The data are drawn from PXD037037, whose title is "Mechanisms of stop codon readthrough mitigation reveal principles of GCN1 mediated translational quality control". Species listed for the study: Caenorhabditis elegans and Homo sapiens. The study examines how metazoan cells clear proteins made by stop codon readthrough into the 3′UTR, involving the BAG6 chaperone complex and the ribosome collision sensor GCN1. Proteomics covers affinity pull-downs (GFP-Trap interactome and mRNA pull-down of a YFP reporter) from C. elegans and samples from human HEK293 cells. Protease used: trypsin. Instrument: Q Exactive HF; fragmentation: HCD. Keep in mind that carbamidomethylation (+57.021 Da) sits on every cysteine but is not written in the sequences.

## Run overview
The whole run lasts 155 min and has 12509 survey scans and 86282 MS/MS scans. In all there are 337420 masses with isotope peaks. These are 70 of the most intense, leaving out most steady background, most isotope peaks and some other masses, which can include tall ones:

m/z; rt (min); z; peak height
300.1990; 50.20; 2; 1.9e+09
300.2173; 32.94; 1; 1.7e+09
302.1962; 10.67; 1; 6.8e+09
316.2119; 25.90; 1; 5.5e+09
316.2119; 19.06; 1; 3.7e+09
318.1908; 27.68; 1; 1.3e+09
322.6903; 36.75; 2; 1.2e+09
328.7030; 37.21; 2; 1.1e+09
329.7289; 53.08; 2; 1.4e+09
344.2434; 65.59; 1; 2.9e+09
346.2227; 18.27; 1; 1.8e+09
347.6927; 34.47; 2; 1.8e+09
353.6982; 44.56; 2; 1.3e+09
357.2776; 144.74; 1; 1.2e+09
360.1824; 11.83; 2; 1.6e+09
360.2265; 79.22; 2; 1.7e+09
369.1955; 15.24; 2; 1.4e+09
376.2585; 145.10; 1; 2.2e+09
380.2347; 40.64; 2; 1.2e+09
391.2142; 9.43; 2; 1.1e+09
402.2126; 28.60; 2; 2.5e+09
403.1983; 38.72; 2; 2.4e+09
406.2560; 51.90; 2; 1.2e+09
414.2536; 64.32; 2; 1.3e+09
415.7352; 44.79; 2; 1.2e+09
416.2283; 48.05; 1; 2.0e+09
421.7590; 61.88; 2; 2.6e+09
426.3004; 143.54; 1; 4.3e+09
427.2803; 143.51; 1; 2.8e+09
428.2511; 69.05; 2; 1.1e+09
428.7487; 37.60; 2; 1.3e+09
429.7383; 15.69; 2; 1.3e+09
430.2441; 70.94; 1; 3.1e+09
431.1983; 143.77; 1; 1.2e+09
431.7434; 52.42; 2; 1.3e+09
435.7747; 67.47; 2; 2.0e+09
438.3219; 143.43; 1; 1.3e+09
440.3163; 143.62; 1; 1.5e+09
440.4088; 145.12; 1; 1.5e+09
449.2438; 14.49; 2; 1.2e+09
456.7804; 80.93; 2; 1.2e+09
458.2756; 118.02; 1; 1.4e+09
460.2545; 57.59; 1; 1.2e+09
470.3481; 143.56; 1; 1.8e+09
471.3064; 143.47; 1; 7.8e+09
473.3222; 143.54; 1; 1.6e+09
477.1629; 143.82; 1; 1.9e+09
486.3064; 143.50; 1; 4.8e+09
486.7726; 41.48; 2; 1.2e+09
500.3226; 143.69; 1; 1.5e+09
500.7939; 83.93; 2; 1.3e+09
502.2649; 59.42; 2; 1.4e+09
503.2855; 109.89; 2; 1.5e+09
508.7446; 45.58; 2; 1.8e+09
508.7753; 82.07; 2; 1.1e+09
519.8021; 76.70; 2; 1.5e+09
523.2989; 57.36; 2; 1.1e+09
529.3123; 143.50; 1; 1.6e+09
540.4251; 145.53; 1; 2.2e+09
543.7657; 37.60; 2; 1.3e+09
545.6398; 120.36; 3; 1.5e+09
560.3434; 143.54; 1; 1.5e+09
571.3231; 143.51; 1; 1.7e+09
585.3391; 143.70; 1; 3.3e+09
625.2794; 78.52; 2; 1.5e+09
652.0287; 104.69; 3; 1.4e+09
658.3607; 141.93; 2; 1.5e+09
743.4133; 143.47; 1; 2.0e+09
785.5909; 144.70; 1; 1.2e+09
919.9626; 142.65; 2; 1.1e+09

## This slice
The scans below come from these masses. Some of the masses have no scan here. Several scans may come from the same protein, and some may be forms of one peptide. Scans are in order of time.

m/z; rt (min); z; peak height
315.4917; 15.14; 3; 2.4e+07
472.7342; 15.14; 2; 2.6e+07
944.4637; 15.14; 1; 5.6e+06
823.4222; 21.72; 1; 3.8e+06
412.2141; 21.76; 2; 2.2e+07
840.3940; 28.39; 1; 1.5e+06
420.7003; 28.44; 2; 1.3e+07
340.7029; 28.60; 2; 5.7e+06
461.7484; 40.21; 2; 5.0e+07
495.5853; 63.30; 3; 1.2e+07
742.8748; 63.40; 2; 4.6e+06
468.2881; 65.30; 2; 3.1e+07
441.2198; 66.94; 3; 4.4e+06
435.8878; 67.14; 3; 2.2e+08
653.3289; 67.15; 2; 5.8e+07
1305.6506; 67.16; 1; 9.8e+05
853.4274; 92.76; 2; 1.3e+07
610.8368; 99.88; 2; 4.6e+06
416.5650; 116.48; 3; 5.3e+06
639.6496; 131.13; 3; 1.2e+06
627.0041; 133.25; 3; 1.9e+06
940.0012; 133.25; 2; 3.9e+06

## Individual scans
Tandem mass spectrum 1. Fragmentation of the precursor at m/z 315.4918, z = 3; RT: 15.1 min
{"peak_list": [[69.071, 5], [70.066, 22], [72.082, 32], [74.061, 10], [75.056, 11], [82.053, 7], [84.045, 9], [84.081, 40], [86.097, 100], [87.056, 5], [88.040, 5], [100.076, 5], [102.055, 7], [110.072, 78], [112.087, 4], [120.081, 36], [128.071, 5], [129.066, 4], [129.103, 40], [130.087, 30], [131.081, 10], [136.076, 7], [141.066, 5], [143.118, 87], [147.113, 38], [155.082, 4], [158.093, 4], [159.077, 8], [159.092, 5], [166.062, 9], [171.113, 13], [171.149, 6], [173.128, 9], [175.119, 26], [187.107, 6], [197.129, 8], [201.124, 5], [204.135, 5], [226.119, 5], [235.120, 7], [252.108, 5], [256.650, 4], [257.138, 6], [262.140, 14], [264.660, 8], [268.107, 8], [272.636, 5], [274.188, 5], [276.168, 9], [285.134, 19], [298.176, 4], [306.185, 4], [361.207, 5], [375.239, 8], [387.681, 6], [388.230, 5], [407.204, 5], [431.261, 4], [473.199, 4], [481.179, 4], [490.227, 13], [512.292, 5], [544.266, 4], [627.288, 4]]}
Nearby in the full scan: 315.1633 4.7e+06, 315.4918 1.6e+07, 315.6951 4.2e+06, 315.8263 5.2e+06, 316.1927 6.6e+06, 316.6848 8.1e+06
Ranking:
1. GIFHNNDK: 98%
From: arginine kinase (CELE_W10C8.5, O45011)
Interpreted peaks: 74.061: y1^2+; 84.081: Imm-K-17; 86.097: Imm-L/I; 87.056: Imm-N; 88.040: Imm-D; 110.072: Imm-H; 120.081: Imm-F; 129.103: y1-18; 130.087: y1-17; 143.118: a2; 147.113: y1; 171.113: b2; 252.108: internal HN; 257.138: internal FH-28; 262.140: y2; 285.134: internal FH; 387.681: y6^2+; 473.199: y4-17; 481.179: internal HNND; 490.227: y4; 627.288: y5

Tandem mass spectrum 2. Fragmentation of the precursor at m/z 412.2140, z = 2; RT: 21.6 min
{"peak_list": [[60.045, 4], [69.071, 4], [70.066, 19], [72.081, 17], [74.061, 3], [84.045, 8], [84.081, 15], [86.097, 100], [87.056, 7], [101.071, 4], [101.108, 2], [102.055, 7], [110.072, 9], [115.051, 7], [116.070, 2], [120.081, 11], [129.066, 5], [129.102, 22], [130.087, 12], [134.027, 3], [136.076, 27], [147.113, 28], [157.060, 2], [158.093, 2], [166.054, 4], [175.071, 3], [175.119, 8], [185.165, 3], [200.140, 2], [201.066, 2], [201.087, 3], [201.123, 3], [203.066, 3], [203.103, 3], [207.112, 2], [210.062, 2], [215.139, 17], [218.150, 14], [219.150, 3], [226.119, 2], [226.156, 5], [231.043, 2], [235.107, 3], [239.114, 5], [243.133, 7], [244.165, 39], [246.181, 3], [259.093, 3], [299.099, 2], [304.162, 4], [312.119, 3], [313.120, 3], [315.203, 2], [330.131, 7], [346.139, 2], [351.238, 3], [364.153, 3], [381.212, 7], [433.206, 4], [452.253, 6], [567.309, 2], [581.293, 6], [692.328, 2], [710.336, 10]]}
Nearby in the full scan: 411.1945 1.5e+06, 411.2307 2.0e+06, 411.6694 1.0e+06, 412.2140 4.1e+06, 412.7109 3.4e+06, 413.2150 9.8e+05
Ranking:
1. IEEAYAK: 95%
From: arginine kinase (CELE_W10C8.5, O45011)
Interpreted peaks: 84.045: Imm-E-18; 84.081: Imm-K-17; 86.097: Imm-L/I; 101.108: Imm-K; 102.055: Imm-E; 129.102: y1-18; 130.087: y1-17; 136.076: Imm-Y; 147.113: y1; 200.140: y2-18; 201.087: internal EA; 201.123: y2-17; 207.112: internal AY-28; 215.139: a2; 218.150: y2; 235.107: internal AY; 243.133: b2; 259.093: internal EE; 312.119: internal EEA-18; 330.131: internal EEA; 346.139: internal EAY-18; 364.153: internal EAY; 381.212: y3; 452.253: y4; 581.293: y5; 692.328: y6-18; 710.336: y6

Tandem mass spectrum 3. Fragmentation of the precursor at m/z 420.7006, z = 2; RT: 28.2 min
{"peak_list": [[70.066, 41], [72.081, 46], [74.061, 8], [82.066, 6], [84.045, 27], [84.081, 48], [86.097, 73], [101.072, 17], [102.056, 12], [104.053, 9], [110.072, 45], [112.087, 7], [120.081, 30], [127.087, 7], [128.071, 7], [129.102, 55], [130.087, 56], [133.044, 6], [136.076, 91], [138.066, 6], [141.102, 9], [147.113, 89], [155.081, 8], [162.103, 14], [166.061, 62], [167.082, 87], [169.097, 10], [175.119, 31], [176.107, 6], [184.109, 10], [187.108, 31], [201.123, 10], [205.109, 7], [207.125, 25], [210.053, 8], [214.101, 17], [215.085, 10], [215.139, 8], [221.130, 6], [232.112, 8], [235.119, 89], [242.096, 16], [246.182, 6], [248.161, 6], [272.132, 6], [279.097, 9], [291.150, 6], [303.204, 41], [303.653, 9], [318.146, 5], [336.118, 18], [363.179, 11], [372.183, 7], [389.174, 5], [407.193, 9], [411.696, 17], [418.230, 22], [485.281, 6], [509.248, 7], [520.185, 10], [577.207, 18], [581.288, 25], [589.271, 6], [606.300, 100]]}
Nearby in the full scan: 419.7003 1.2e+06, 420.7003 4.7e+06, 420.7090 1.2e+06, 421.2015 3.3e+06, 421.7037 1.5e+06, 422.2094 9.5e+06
Ranking:
1. QMYDGVK: 99%
From: arginine kinase (CELE_W10C8.5, O45011)
Interpreted peaks: 72.081: Imm-V; 84.045: Imm-Q-17; 84.081: Imm-K-17; 101.072: a1; 104.053: Imm-M; 129.102: y1-18; 130.087: y1-17; 136.076: Imm-Y; 147.113: y1; 232.112: a2; 242.096: b2-18; 246.182: y2; 291.150: y5^2+; 303.204: y3; 336.118: internal YDG; 411.696: precursor-18^2+; 418.230: y4; 520.185: b4-18; 577.207: b5-18; 581.288: y5

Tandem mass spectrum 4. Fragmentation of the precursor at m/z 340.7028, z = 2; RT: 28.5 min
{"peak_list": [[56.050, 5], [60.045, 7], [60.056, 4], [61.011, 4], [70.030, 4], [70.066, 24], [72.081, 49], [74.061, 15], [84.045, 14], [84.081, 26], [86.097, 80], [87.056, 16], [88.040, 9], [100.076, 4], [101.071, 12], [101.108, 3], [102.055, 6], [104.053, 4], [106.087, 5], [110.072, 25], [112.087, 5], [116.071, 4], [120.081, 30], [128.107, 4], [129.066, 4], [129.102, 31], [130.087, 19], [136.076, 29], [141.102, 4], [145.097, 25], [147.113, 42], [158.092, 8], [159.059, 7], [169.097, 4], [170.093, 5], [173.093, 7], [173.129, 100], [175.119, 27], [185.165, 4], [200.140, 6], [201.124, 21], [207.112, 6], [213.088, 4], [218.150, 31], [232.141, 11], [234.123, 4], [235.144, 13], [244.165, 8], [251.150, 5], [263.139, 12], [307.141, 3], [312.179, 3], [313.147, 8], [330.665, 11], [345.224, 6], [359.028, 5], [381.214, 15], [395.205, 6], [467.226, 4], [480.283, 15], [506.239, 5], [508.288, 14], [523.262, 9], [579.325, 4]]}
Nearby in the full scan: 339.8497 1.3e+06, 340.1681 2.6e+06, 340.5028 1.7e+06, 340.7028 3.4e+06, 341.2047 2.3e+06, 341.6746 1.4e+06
Ranking: unknown

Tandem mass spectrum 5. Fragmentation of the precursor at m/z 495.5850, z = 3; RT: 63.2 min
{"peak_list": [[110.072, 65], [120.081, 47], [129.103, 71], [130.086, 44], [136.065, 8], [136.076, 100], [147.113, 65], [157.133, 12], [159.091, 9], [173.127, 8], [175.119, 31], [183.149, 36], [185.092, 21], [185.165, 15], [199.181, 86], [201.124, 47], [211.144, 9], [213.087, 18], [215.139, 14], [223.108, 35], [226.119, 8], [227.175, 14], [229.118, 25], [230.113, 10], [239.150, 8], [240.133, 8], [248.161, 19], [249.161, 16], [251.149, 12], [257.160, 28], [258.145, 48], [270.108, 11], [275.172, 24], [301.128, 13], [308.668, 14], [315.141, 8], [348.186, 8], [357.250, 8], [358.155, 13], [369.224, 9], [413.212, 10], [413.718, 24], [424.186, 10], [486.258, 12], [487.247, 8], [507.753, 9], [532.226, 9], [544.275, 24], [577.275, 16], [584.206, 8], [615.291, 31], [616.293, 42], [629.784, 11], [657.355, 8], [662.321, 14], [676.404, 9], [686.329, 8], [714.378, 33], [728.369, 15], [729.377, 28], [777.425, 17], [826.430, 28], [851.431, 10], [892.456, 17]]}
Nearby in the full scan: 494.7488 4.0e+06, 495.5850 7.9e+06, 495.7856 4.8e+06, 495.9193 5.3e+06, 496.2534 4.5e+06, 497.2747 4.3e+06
Ranking:
1. IIEDYHGLGPDQK: 99%
From: a variant or close relative of arginine kinase (CELE_W10C8.5, O45011)
Interpreted peaks: 110.072: Imm-H; 129.103: y1-18; 130.086: y1-17; 136.076: Imm-Y; 147.113: y1; 185.092: internal PD-28; 199.181: a2; 213.087: internal PD; 227.175: b2; 257.160: y2-18; 258.145: y2-17; 270.108: internal GPD; 275.172: y2; 301.128: internal YH; 487.247: y4; 507.753: y9^2+; 544.275: y5; 616.293: b5-18; 629.784: y11^2+; 657.355: y6; 686.329: y12^2+; 714.378: y7; 851.431: y8

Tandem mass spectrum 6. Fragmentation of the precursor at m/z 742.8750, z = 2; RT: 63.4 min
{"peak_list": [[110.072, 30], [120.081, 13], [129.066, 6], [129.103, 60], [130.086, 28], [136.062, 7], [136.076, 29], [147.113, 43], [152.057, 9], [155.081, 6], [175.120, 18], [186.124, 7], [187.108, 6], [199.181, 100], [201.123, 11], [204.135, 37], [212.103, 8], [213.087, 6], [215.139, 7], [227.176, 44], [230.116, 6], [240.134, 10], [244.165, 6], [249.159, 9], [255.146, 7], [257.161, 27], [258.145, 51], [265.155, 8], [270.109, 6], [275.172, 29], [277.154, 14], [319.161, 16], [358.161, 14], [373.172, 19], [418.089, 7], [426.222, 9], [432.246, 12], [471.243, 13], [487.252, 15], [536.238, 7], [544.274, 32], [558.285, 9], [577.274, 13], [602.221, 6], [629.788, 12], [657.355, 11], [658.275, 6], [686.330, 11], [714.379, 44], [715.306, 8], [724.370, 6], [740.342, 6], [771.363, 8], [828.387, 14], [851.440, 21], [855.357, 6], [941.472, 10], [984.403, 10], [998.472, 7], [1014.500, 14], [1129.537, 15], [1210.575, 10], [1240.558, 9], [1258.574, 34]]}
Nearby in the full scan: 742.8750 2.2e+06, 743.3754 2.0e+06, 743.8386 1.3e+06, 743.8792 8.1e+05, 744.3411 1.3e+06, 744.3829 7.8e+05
Same neutral mass as scan 5, in a different charge state and at about the same time. The peaks in common include scan 5's y2, y4, y5, y6, y7, y8, y11^2+ and y12^2+.
Ranking:
1. IIEDYHGLGPDQK: 99%
From: a variant or close relative of arginine kinase (CELE_W10C8.5, O45011)
Interpreted peaks: 110.072: Imm-H; 129.103: y1-18; 130.086: y1-17; 136.076: Imm-Y; 147.113: y1; 155.081: internal GP; 199.181: a2; 213.087: internal PD; 227.176: b2; 257.161: y2-18; 258.145: y2-17; 270.109: internal GPD; 275.172: y2; 358.161: internal IED; 373.172: y3-17; 426.222: y8^2+; 471.243: b4; 487.252: y4; 544.274: y5; 629.788: y11^2+; 657.355: y6; 686.330: y12^2+; 714.379: y7; 771.363: b6; 828.387: b7; 851.440: y8; 941.472: b8; 1014.500: y9; 1129.537: y10; 1210.575: b11; 1240.558: y11-18; 1258.574: y11

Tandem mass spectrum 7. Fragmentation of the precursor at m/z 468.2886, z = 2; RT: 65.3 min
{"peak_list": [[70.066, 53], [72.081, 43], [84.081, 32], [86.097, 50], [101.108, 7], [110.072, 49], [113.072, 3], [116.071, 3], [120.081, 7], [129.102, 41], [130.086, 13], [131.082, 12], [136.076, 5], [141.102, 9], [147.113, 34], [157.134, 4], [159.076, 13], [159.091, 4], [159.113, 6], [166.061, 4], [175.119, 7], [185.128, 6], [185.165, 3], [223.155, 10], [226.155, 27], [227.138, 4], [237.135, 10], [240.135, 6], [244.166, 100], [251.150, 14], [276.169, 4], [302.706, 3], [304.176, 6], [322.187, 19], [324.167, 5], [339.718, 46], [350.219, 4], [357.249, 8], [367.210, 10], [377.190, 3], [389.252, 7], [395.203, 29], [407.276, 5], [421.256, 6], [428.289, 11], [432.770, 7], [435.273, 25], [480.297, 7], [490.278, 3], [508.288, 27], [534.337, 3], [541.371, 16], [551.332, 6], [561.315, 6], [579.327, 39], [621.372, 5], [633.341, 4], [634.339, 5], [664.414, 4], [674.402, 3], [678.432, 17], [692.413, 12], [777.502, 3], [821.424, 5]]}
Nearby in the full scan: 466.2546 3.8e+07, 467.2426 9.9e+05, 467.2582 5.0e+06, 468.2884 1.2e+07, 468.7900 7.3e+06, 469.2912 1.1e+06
Ranking:
1. ASVHIALPK: 99%
From: arginine kinase (CELE_W10C8.5, O45011)
Interpreted peaks: 70.066: Imm-P; 72.081: Imm-V; 84.081: Imm-K-17; 86.097: Imm-L/I; 101.108: Imm-K; 110.072: Imm-H; 129.102: y1-18; 130.086: y1-17; 131.082: a2; 147.113: y1; 157.134: internal IA-28; 159.076: b2; 185.128: internal IA; 223.155: internal HI-28; 226.155: y2-18; 227.138: y2-17; 237.135: internal VH; 240.135: b3-18; 244.166: y2; 251.150: internal HI; 322.187: internal HIA; 324.167: internal SVH; 339.718: y6^2+; 350.219: internal VHI; 357.249: y3; 367.210: a4; 377.190: b4-18; 389.252: y7^2+; 395.203: b4; 421.256: internal VHIA; 428.289: y4; 432.770: y8^2+; 435.273: internal HIAL; 480.297: a5; 490.278: b5-18; 508.288: b5; 541.371: y5; 551.332: a6; 561.315: b6-18; 579.327: b6; 664.414: a7; 674.402: b7-18; 678.432: y6; 692.413: b7; 777.502: y7

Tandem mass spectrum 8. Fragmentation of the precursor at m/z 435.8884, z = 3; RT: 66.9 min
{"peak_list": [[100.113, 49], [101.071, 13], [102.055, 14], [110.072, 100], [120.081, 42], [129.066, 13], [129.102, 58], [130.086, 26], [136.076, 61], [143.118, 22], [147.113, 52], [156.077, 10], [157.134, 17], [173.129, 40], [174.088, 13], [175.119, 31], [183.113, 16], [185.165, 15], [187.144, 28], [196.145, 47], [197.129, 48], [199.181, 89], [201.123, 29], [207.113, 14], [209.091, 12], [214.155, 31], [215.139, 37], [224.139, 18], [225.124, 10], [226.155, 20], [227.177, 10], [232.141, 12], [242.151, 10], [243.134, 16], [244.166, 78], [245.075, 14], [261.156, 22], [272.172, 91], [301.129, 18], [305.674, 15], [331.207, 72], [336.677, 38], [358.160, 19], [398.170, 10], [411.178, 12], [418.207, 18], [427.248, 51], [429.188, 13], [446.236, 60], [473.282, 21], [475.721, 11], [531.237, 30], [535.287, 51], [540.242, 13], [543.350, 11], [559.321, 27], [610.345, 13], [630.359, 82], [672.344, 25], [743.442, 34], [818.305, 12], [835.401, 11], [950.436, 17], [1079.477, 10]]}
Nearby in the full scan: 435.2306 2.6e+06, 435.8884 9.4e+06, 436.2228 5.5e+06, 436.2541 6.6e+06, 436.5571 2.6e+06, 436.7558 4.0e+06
Ranking:
1. IIEDYHGFSPK: 99%
From: arginine kinase (CELE_W10C8.5, O45011)
Interpreted peaks: 102.055: Imm-E; 110.072: Imm-H; 120.081: Imm-F; 129.102: y1-18; 130.086: y1-17; 136.076: Imm-Y; 147.113: y1; 199.181: a2; 226.155: y2-18; 227.177: b2; 244.166: y2; 336.677: y6^2+; 358.160: internal IED; 418.207: y7^2+; 429.188: internal HGFS; 475.721: y8^2+; 531.237: y9-18^2+; 535.287: y5; 540.242: y9^2+; 672.344: y6; 835.401: y7; 950.436: y8; 1079.477: y9

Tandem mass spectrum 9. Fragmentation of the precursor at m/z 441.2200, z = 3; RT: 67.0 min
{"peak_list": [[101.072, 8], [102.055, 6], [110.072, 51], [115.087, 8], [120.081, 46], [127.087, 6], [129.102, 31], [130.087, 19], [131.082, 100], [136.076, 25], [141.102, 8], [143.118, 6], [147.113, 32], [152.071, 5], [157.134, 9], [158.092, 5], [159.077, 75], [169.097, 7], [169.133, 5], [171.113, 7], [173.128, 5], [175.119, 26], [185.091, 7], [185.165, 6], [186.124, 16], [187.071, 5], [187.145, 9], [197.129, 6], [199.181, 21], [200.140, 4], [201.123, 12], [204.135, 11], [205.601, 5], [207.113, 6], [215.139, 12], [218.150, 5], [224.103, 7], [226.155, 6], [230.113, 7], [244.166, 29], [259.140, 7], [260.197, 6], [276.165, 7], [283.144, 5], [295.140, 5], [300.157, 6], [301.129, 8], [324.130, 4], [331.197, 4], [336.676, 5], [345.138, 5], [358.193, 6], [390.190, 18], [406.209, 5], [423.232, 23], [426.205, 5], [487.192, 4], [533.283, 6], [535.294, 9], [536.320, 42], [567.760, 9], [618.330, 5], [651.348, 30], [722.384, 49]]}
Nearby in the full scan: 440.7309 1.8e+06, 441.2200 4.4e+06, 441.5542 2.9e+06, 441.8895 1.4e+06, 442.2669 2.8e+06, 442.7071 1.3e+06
Compared with scan 8, this peptide measures about 15.99 Da heavier. Shared peaks include scan 8's y1, y2 and y5. Moved by the same mass, divided by the ion's charge: that scan's y7^2+ to 426.205.
Ranking:
1. IIEDYH[+15.9949]GFSPK: 60%
From: arginine kinase (CELE_W10C8.5, O45011), if the peptide is right
Interpreted peaks: 102.055: Imm-E; 110.072: Imm-H; 120.081: Imm-F; 129.102: y1-18; 130.087: y1-17; 136.076: Imm-Y; 147.113: y1; 199.181: a2; 226.155: y2-18; 244.166: y2; 259.140: y5-18^2+; 331.197: y3; 426.205: y7^2+; 535.294: y5

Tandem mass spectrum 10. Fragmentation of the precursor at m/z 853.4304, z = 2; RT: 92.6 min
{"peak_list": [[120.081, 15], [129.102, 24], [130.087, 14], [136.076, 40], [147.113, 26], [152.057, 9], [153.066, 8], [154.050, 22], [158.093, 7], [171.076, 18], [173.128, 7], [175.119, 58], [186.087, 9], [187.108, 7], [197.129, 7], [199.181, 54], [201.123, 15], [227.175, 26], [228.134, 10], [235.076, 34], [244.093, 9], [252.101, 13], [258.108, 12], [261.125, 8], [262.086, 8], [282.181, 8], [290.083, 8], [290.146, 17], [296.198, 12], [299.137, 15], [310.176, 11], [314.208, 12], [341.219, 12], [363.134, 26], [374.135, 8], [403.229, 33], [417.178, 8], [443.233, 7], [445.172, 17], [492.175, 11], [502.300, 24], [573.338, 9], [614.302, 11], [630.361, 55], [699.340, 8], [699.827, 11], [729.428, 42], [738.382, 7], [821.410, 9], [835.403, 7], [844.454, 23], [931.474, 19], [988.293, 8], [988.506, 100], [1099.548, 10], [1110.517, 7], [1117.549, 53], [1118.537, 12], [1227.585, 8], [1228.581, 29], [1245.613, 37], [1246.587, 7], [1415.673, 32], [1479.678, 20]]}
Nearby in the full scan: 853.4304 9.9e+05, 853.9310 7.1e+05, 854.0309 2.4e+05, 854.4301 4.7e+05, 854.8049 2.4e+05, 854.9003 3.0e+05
Ranking:
1. IISM[+15.9949]QEGSDVGAVLDR: 99%
From: arginine kinase (CELE_W10C8.5, O45011)
Interpreted peaks: 158.093: y1-17; 173.128: internal IS-28; 175.119: y1; 199.181: a2; 201.123: internal IS; 227.175: b2; 228.134: internal VGA; 235.076: internal SM[+15.9949]; 258.108: internal QE; 290.146: y2; 296.198: b3-18; 314.208: b3; 341.219: internal GAVL; 363.134: internal SM[+15.9949]Q; 403.229: y3; 443.233: b4-18; 492.175: internal SM[+15.9949]QE; 502.300: y4; 573.338: y5; 614.302: y12-18^2+; 630.361: y6; 729.428: y7; 844.454: y8; 988.506: y10; 1099.548: y11-18; 1117.549: y11; 1228.581: y12-17; 1245.613: y12; 1415.673: y14-64; 1479.678: y14

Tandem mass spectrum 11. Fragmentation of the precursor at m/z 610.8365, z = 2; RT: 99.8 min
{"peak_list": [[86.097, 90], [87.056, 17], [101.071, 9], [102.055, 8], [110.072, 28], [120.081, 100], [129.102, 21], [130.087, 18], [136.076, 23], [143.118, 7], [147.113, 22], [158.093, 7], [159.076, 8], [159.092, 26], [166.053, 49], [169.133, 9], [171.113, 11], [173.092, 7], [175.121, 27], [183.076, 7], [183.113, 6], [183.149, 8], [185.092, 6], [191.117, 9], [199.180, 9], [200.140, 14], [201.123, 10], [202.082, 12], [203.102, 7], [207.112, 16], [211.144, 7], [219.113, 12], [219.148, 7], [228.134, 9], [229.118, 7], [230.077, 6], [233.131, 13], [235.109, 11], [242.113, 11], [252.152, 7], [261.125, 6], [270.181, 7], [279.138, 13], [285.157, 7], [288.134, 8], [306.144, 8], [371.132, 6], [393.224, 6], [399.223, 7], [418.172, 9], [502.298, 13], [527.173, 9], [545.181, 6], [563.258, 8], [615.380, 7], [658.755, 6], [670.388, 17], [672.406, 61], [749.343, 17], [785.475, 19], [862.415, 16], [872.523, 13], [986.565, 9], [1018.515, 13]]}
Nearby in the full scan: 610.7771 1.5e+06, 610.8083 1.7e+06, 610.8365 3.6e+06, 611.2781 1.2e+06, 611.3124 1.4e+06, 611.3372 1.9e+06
Ranking:
1. FSNSIGLVVER: 99%
From: 3-hydroxyanthranilate 3,4-dioxygenase (haao-1, Q19341)
Interpreted peaks: 86.097: Imm-L/I; 87.056: Imm-N; 102.055: Imm-E; 120.081: Imm-F; 158.093: y1-17; 175.121: y1; 207.112: a2; 235.109: b2; 270.181: internal GLV; 418.172: b4-18; 502.298: y4; 615.380: y5; 672.406: y6; 872.523: y8; 986.565: y9

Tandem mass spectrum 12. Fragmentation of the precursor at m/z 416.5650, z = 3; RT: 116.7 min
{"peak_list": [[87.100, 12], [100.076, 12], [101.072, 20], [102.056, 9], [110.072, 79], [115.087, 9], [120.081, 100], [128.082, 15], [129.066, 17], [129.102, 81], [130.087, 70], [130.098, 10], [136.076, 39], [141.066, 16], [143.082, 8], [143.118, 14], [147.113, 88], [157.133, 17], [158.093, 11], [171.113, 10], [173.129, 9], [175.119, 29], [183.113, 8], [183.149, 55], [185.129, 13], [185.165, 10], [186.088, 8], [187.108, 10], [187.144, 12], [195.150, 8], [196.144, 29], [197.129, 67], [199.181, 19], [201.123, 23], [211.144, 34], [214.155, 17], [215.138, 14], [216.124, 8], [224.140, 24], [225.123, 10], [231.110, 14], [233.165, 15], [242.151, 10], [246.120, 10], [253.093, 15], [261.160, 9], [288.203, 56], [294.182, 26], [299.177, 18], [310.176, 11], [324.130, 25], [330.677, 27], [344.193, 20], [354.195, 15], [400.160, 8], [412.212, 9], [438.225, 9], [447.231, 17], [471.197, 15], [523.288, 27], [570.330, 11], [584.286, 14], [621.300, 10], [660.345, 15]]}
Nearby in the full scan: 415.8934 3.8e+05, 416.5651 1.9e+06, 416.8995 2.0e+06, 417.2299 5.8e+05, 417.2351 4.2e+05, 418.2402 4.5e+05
Ranking: unidentified

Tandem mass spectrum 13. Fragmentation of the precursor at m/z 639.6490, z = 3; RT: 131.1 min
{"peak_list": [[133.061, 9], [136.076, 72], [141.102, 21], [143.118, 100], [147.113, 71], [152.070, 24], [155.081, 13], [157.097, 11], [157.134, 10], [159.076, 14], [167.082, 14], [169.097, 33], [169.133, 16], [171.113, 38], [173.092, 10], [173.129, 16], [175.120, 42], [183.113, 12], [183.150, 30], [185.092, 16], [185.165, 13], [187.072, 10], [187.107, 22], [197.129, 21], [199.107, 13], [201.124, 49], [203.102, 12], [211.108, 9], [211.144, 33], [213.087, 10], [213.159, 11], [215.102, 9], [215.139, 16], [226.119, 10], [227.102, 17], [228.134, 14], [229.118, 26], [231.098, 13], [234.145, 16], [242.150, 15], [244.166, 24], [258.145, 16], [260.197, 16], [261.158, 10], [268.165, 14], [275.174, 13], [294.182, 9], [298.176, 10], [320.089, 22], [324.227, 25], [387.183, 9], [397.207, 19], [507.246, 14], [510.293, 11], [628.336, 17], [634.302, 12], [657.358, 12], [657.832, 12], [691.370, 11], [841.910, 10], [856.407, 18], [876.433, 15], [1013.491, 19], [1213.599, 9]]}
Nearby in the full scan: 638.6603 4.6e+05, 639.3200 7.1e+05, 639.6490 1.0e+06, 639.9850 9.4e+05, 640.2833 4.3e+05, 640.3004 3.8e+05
Ranking:
1. AVGDM[+15.9949]LTSIHELTEQEK: 99%
From: Conserved oligomeric Golgi complex subunit 6 (cogc-6, Q21270)
Interpreted peaks: 143.118: a2; 147.113: y1; 171.113: b2; 228.134: b3; 258.145: y2-18; 320.089: internal GDM[+15.9949]; 387.183: y3-17; 507.246: y8^2+; 634.302: y5; 657.832: y11^2+; 876.433: y7; 1013.491: y8; 1213.599: y10

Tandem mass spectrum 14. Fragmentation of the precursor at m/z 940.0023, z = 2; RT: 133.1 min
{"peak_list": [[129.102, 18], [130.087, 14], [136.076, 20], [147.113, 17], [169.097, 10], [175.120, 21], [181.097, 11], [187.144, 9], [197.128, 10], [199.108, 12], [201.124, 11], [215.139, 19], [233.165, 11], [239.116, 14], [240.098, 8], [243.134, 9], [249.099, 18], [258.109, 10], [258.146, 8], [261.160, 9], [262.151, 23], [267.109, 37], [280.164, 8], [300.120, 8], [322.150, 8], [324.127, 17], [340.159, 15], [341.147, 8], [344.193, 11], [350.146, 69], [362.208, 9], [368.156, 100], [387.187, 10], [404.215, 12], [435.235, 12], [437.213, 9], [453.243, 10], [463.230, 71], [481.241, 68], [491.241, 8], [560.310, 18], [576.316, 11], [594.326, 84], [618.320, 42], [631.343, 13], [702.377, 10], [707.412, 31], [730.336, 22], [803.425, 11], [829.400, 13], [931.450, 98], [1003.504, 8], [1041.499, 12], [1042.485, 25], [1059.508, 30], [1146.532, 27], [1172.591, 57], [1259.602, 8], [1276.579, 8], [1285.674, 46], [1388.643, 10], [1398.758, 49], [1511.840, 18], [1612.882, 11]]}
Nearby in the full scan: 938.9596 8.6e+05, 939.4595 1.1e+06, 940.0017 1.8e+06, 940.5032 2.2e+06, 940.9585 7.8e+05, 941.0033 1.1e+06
Ranking:
1. [+42.0106]-SHTILLLQPTDNIESR: 99%
From: Enhancer of rudimentary homolog (erh-1, Q22640)
Interpreted peaks: 175.120: y1; 181.097: internal PT-18; 187.144: internal TI-28; 197.128: internal TI-18; 199.108: internal PT; 215.139: internal TI; 239.116: a2; 243.134: internal IE; 249.099: b2-18; 262.151: y2; 267.109: b2; 340.159: a3; 350.146: b3-18; 368.156: b3; 453.243: a4; 463.230: b4-18; 481.241: b4; 576.316: b5-18; 594.326: b5; 618.320: y5; 631.343: b11^2+; 707.412: b6; 931.450: y8; 1041.499: y9-18; 1042.485: y9-17; 1059.508: y9; 1172.591: y10; 1285.674: y11; 1398.758: y12; 1511.840: y13; 1612.882: y14

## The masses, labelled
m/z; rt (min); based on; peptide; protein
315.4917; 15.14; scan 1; GIFHNNDK; arginine kinase (O45011)
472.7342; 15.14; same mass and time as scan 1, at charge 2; GIFHNNDK; arginine kinase (O45011)
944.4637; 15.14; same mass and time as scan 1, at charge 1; GIFHNNDK; arginine kinase (O45011)
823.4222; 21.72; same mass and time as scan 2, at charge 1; IEEAYAK; arginine kinase (O45011)
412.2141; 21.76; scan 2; IEEAYAK; arginine kinase (O45011)
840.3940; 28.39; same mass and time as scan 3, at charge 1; QMYDGVK; arginine kinase (O45011)
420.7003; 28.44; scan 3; QMYDGVK; arginine kinase (O45011)
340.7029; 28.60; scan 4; unassigned; -
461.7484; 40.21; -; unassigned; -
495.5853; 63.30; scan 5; IIEDYHGLGPDQK; a variant or close relative of arginine kinase (O45011)
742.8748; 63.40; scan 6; IIEDYHGLGPDQK; a variant or close relative of arginine kinase (O45011)
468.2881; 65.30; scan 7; ASVHIALPK; arginine kinase (O45011)
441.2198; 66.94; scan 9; IIEDYH[+15.9949]GFSPK (uncertain); arginine kinase (O45011), if the peptide is right
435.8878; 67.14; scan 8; IIEDYHGFSPK; arginine kinase (O45011)
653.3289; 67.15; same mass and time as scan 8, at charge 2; IIEDYHGFSPK; arginine kinase (O45011)
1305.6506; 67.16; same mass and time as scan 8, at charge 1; IIEDYHGFSPK; arginine kinase (O45011)
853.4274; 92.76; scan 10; IISM[+15.9949]QEGSDVGAVLDR; arginine kinase (O45011)
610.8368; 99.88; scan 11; FSNSIGLVVER; haao-1
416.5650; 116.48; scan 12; unassigned; -
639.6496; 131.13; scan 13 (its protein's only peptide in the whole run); AVGDM[+15.9949]LTSIHELTEQEK; cogc-6 (rests on one peptide)
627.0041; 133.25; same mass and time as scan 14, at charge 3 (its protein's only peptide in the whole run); [+42.0106]-SHTILLLQPTDNIESR; erh-1 (rests on one peptide)
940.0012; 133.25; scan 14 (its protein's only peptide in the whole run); [+42.0106]-SHTILLLQPTDNIESR; erh-1 (rests on one peptide)

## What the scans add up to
- Scans 1, 2, 3, 5, 6, 7, 8 and 10: 7 peptides of arginine kinase (CELE_W10C8.5, O45011) or of its close relatives. Scan 9 may belong here too.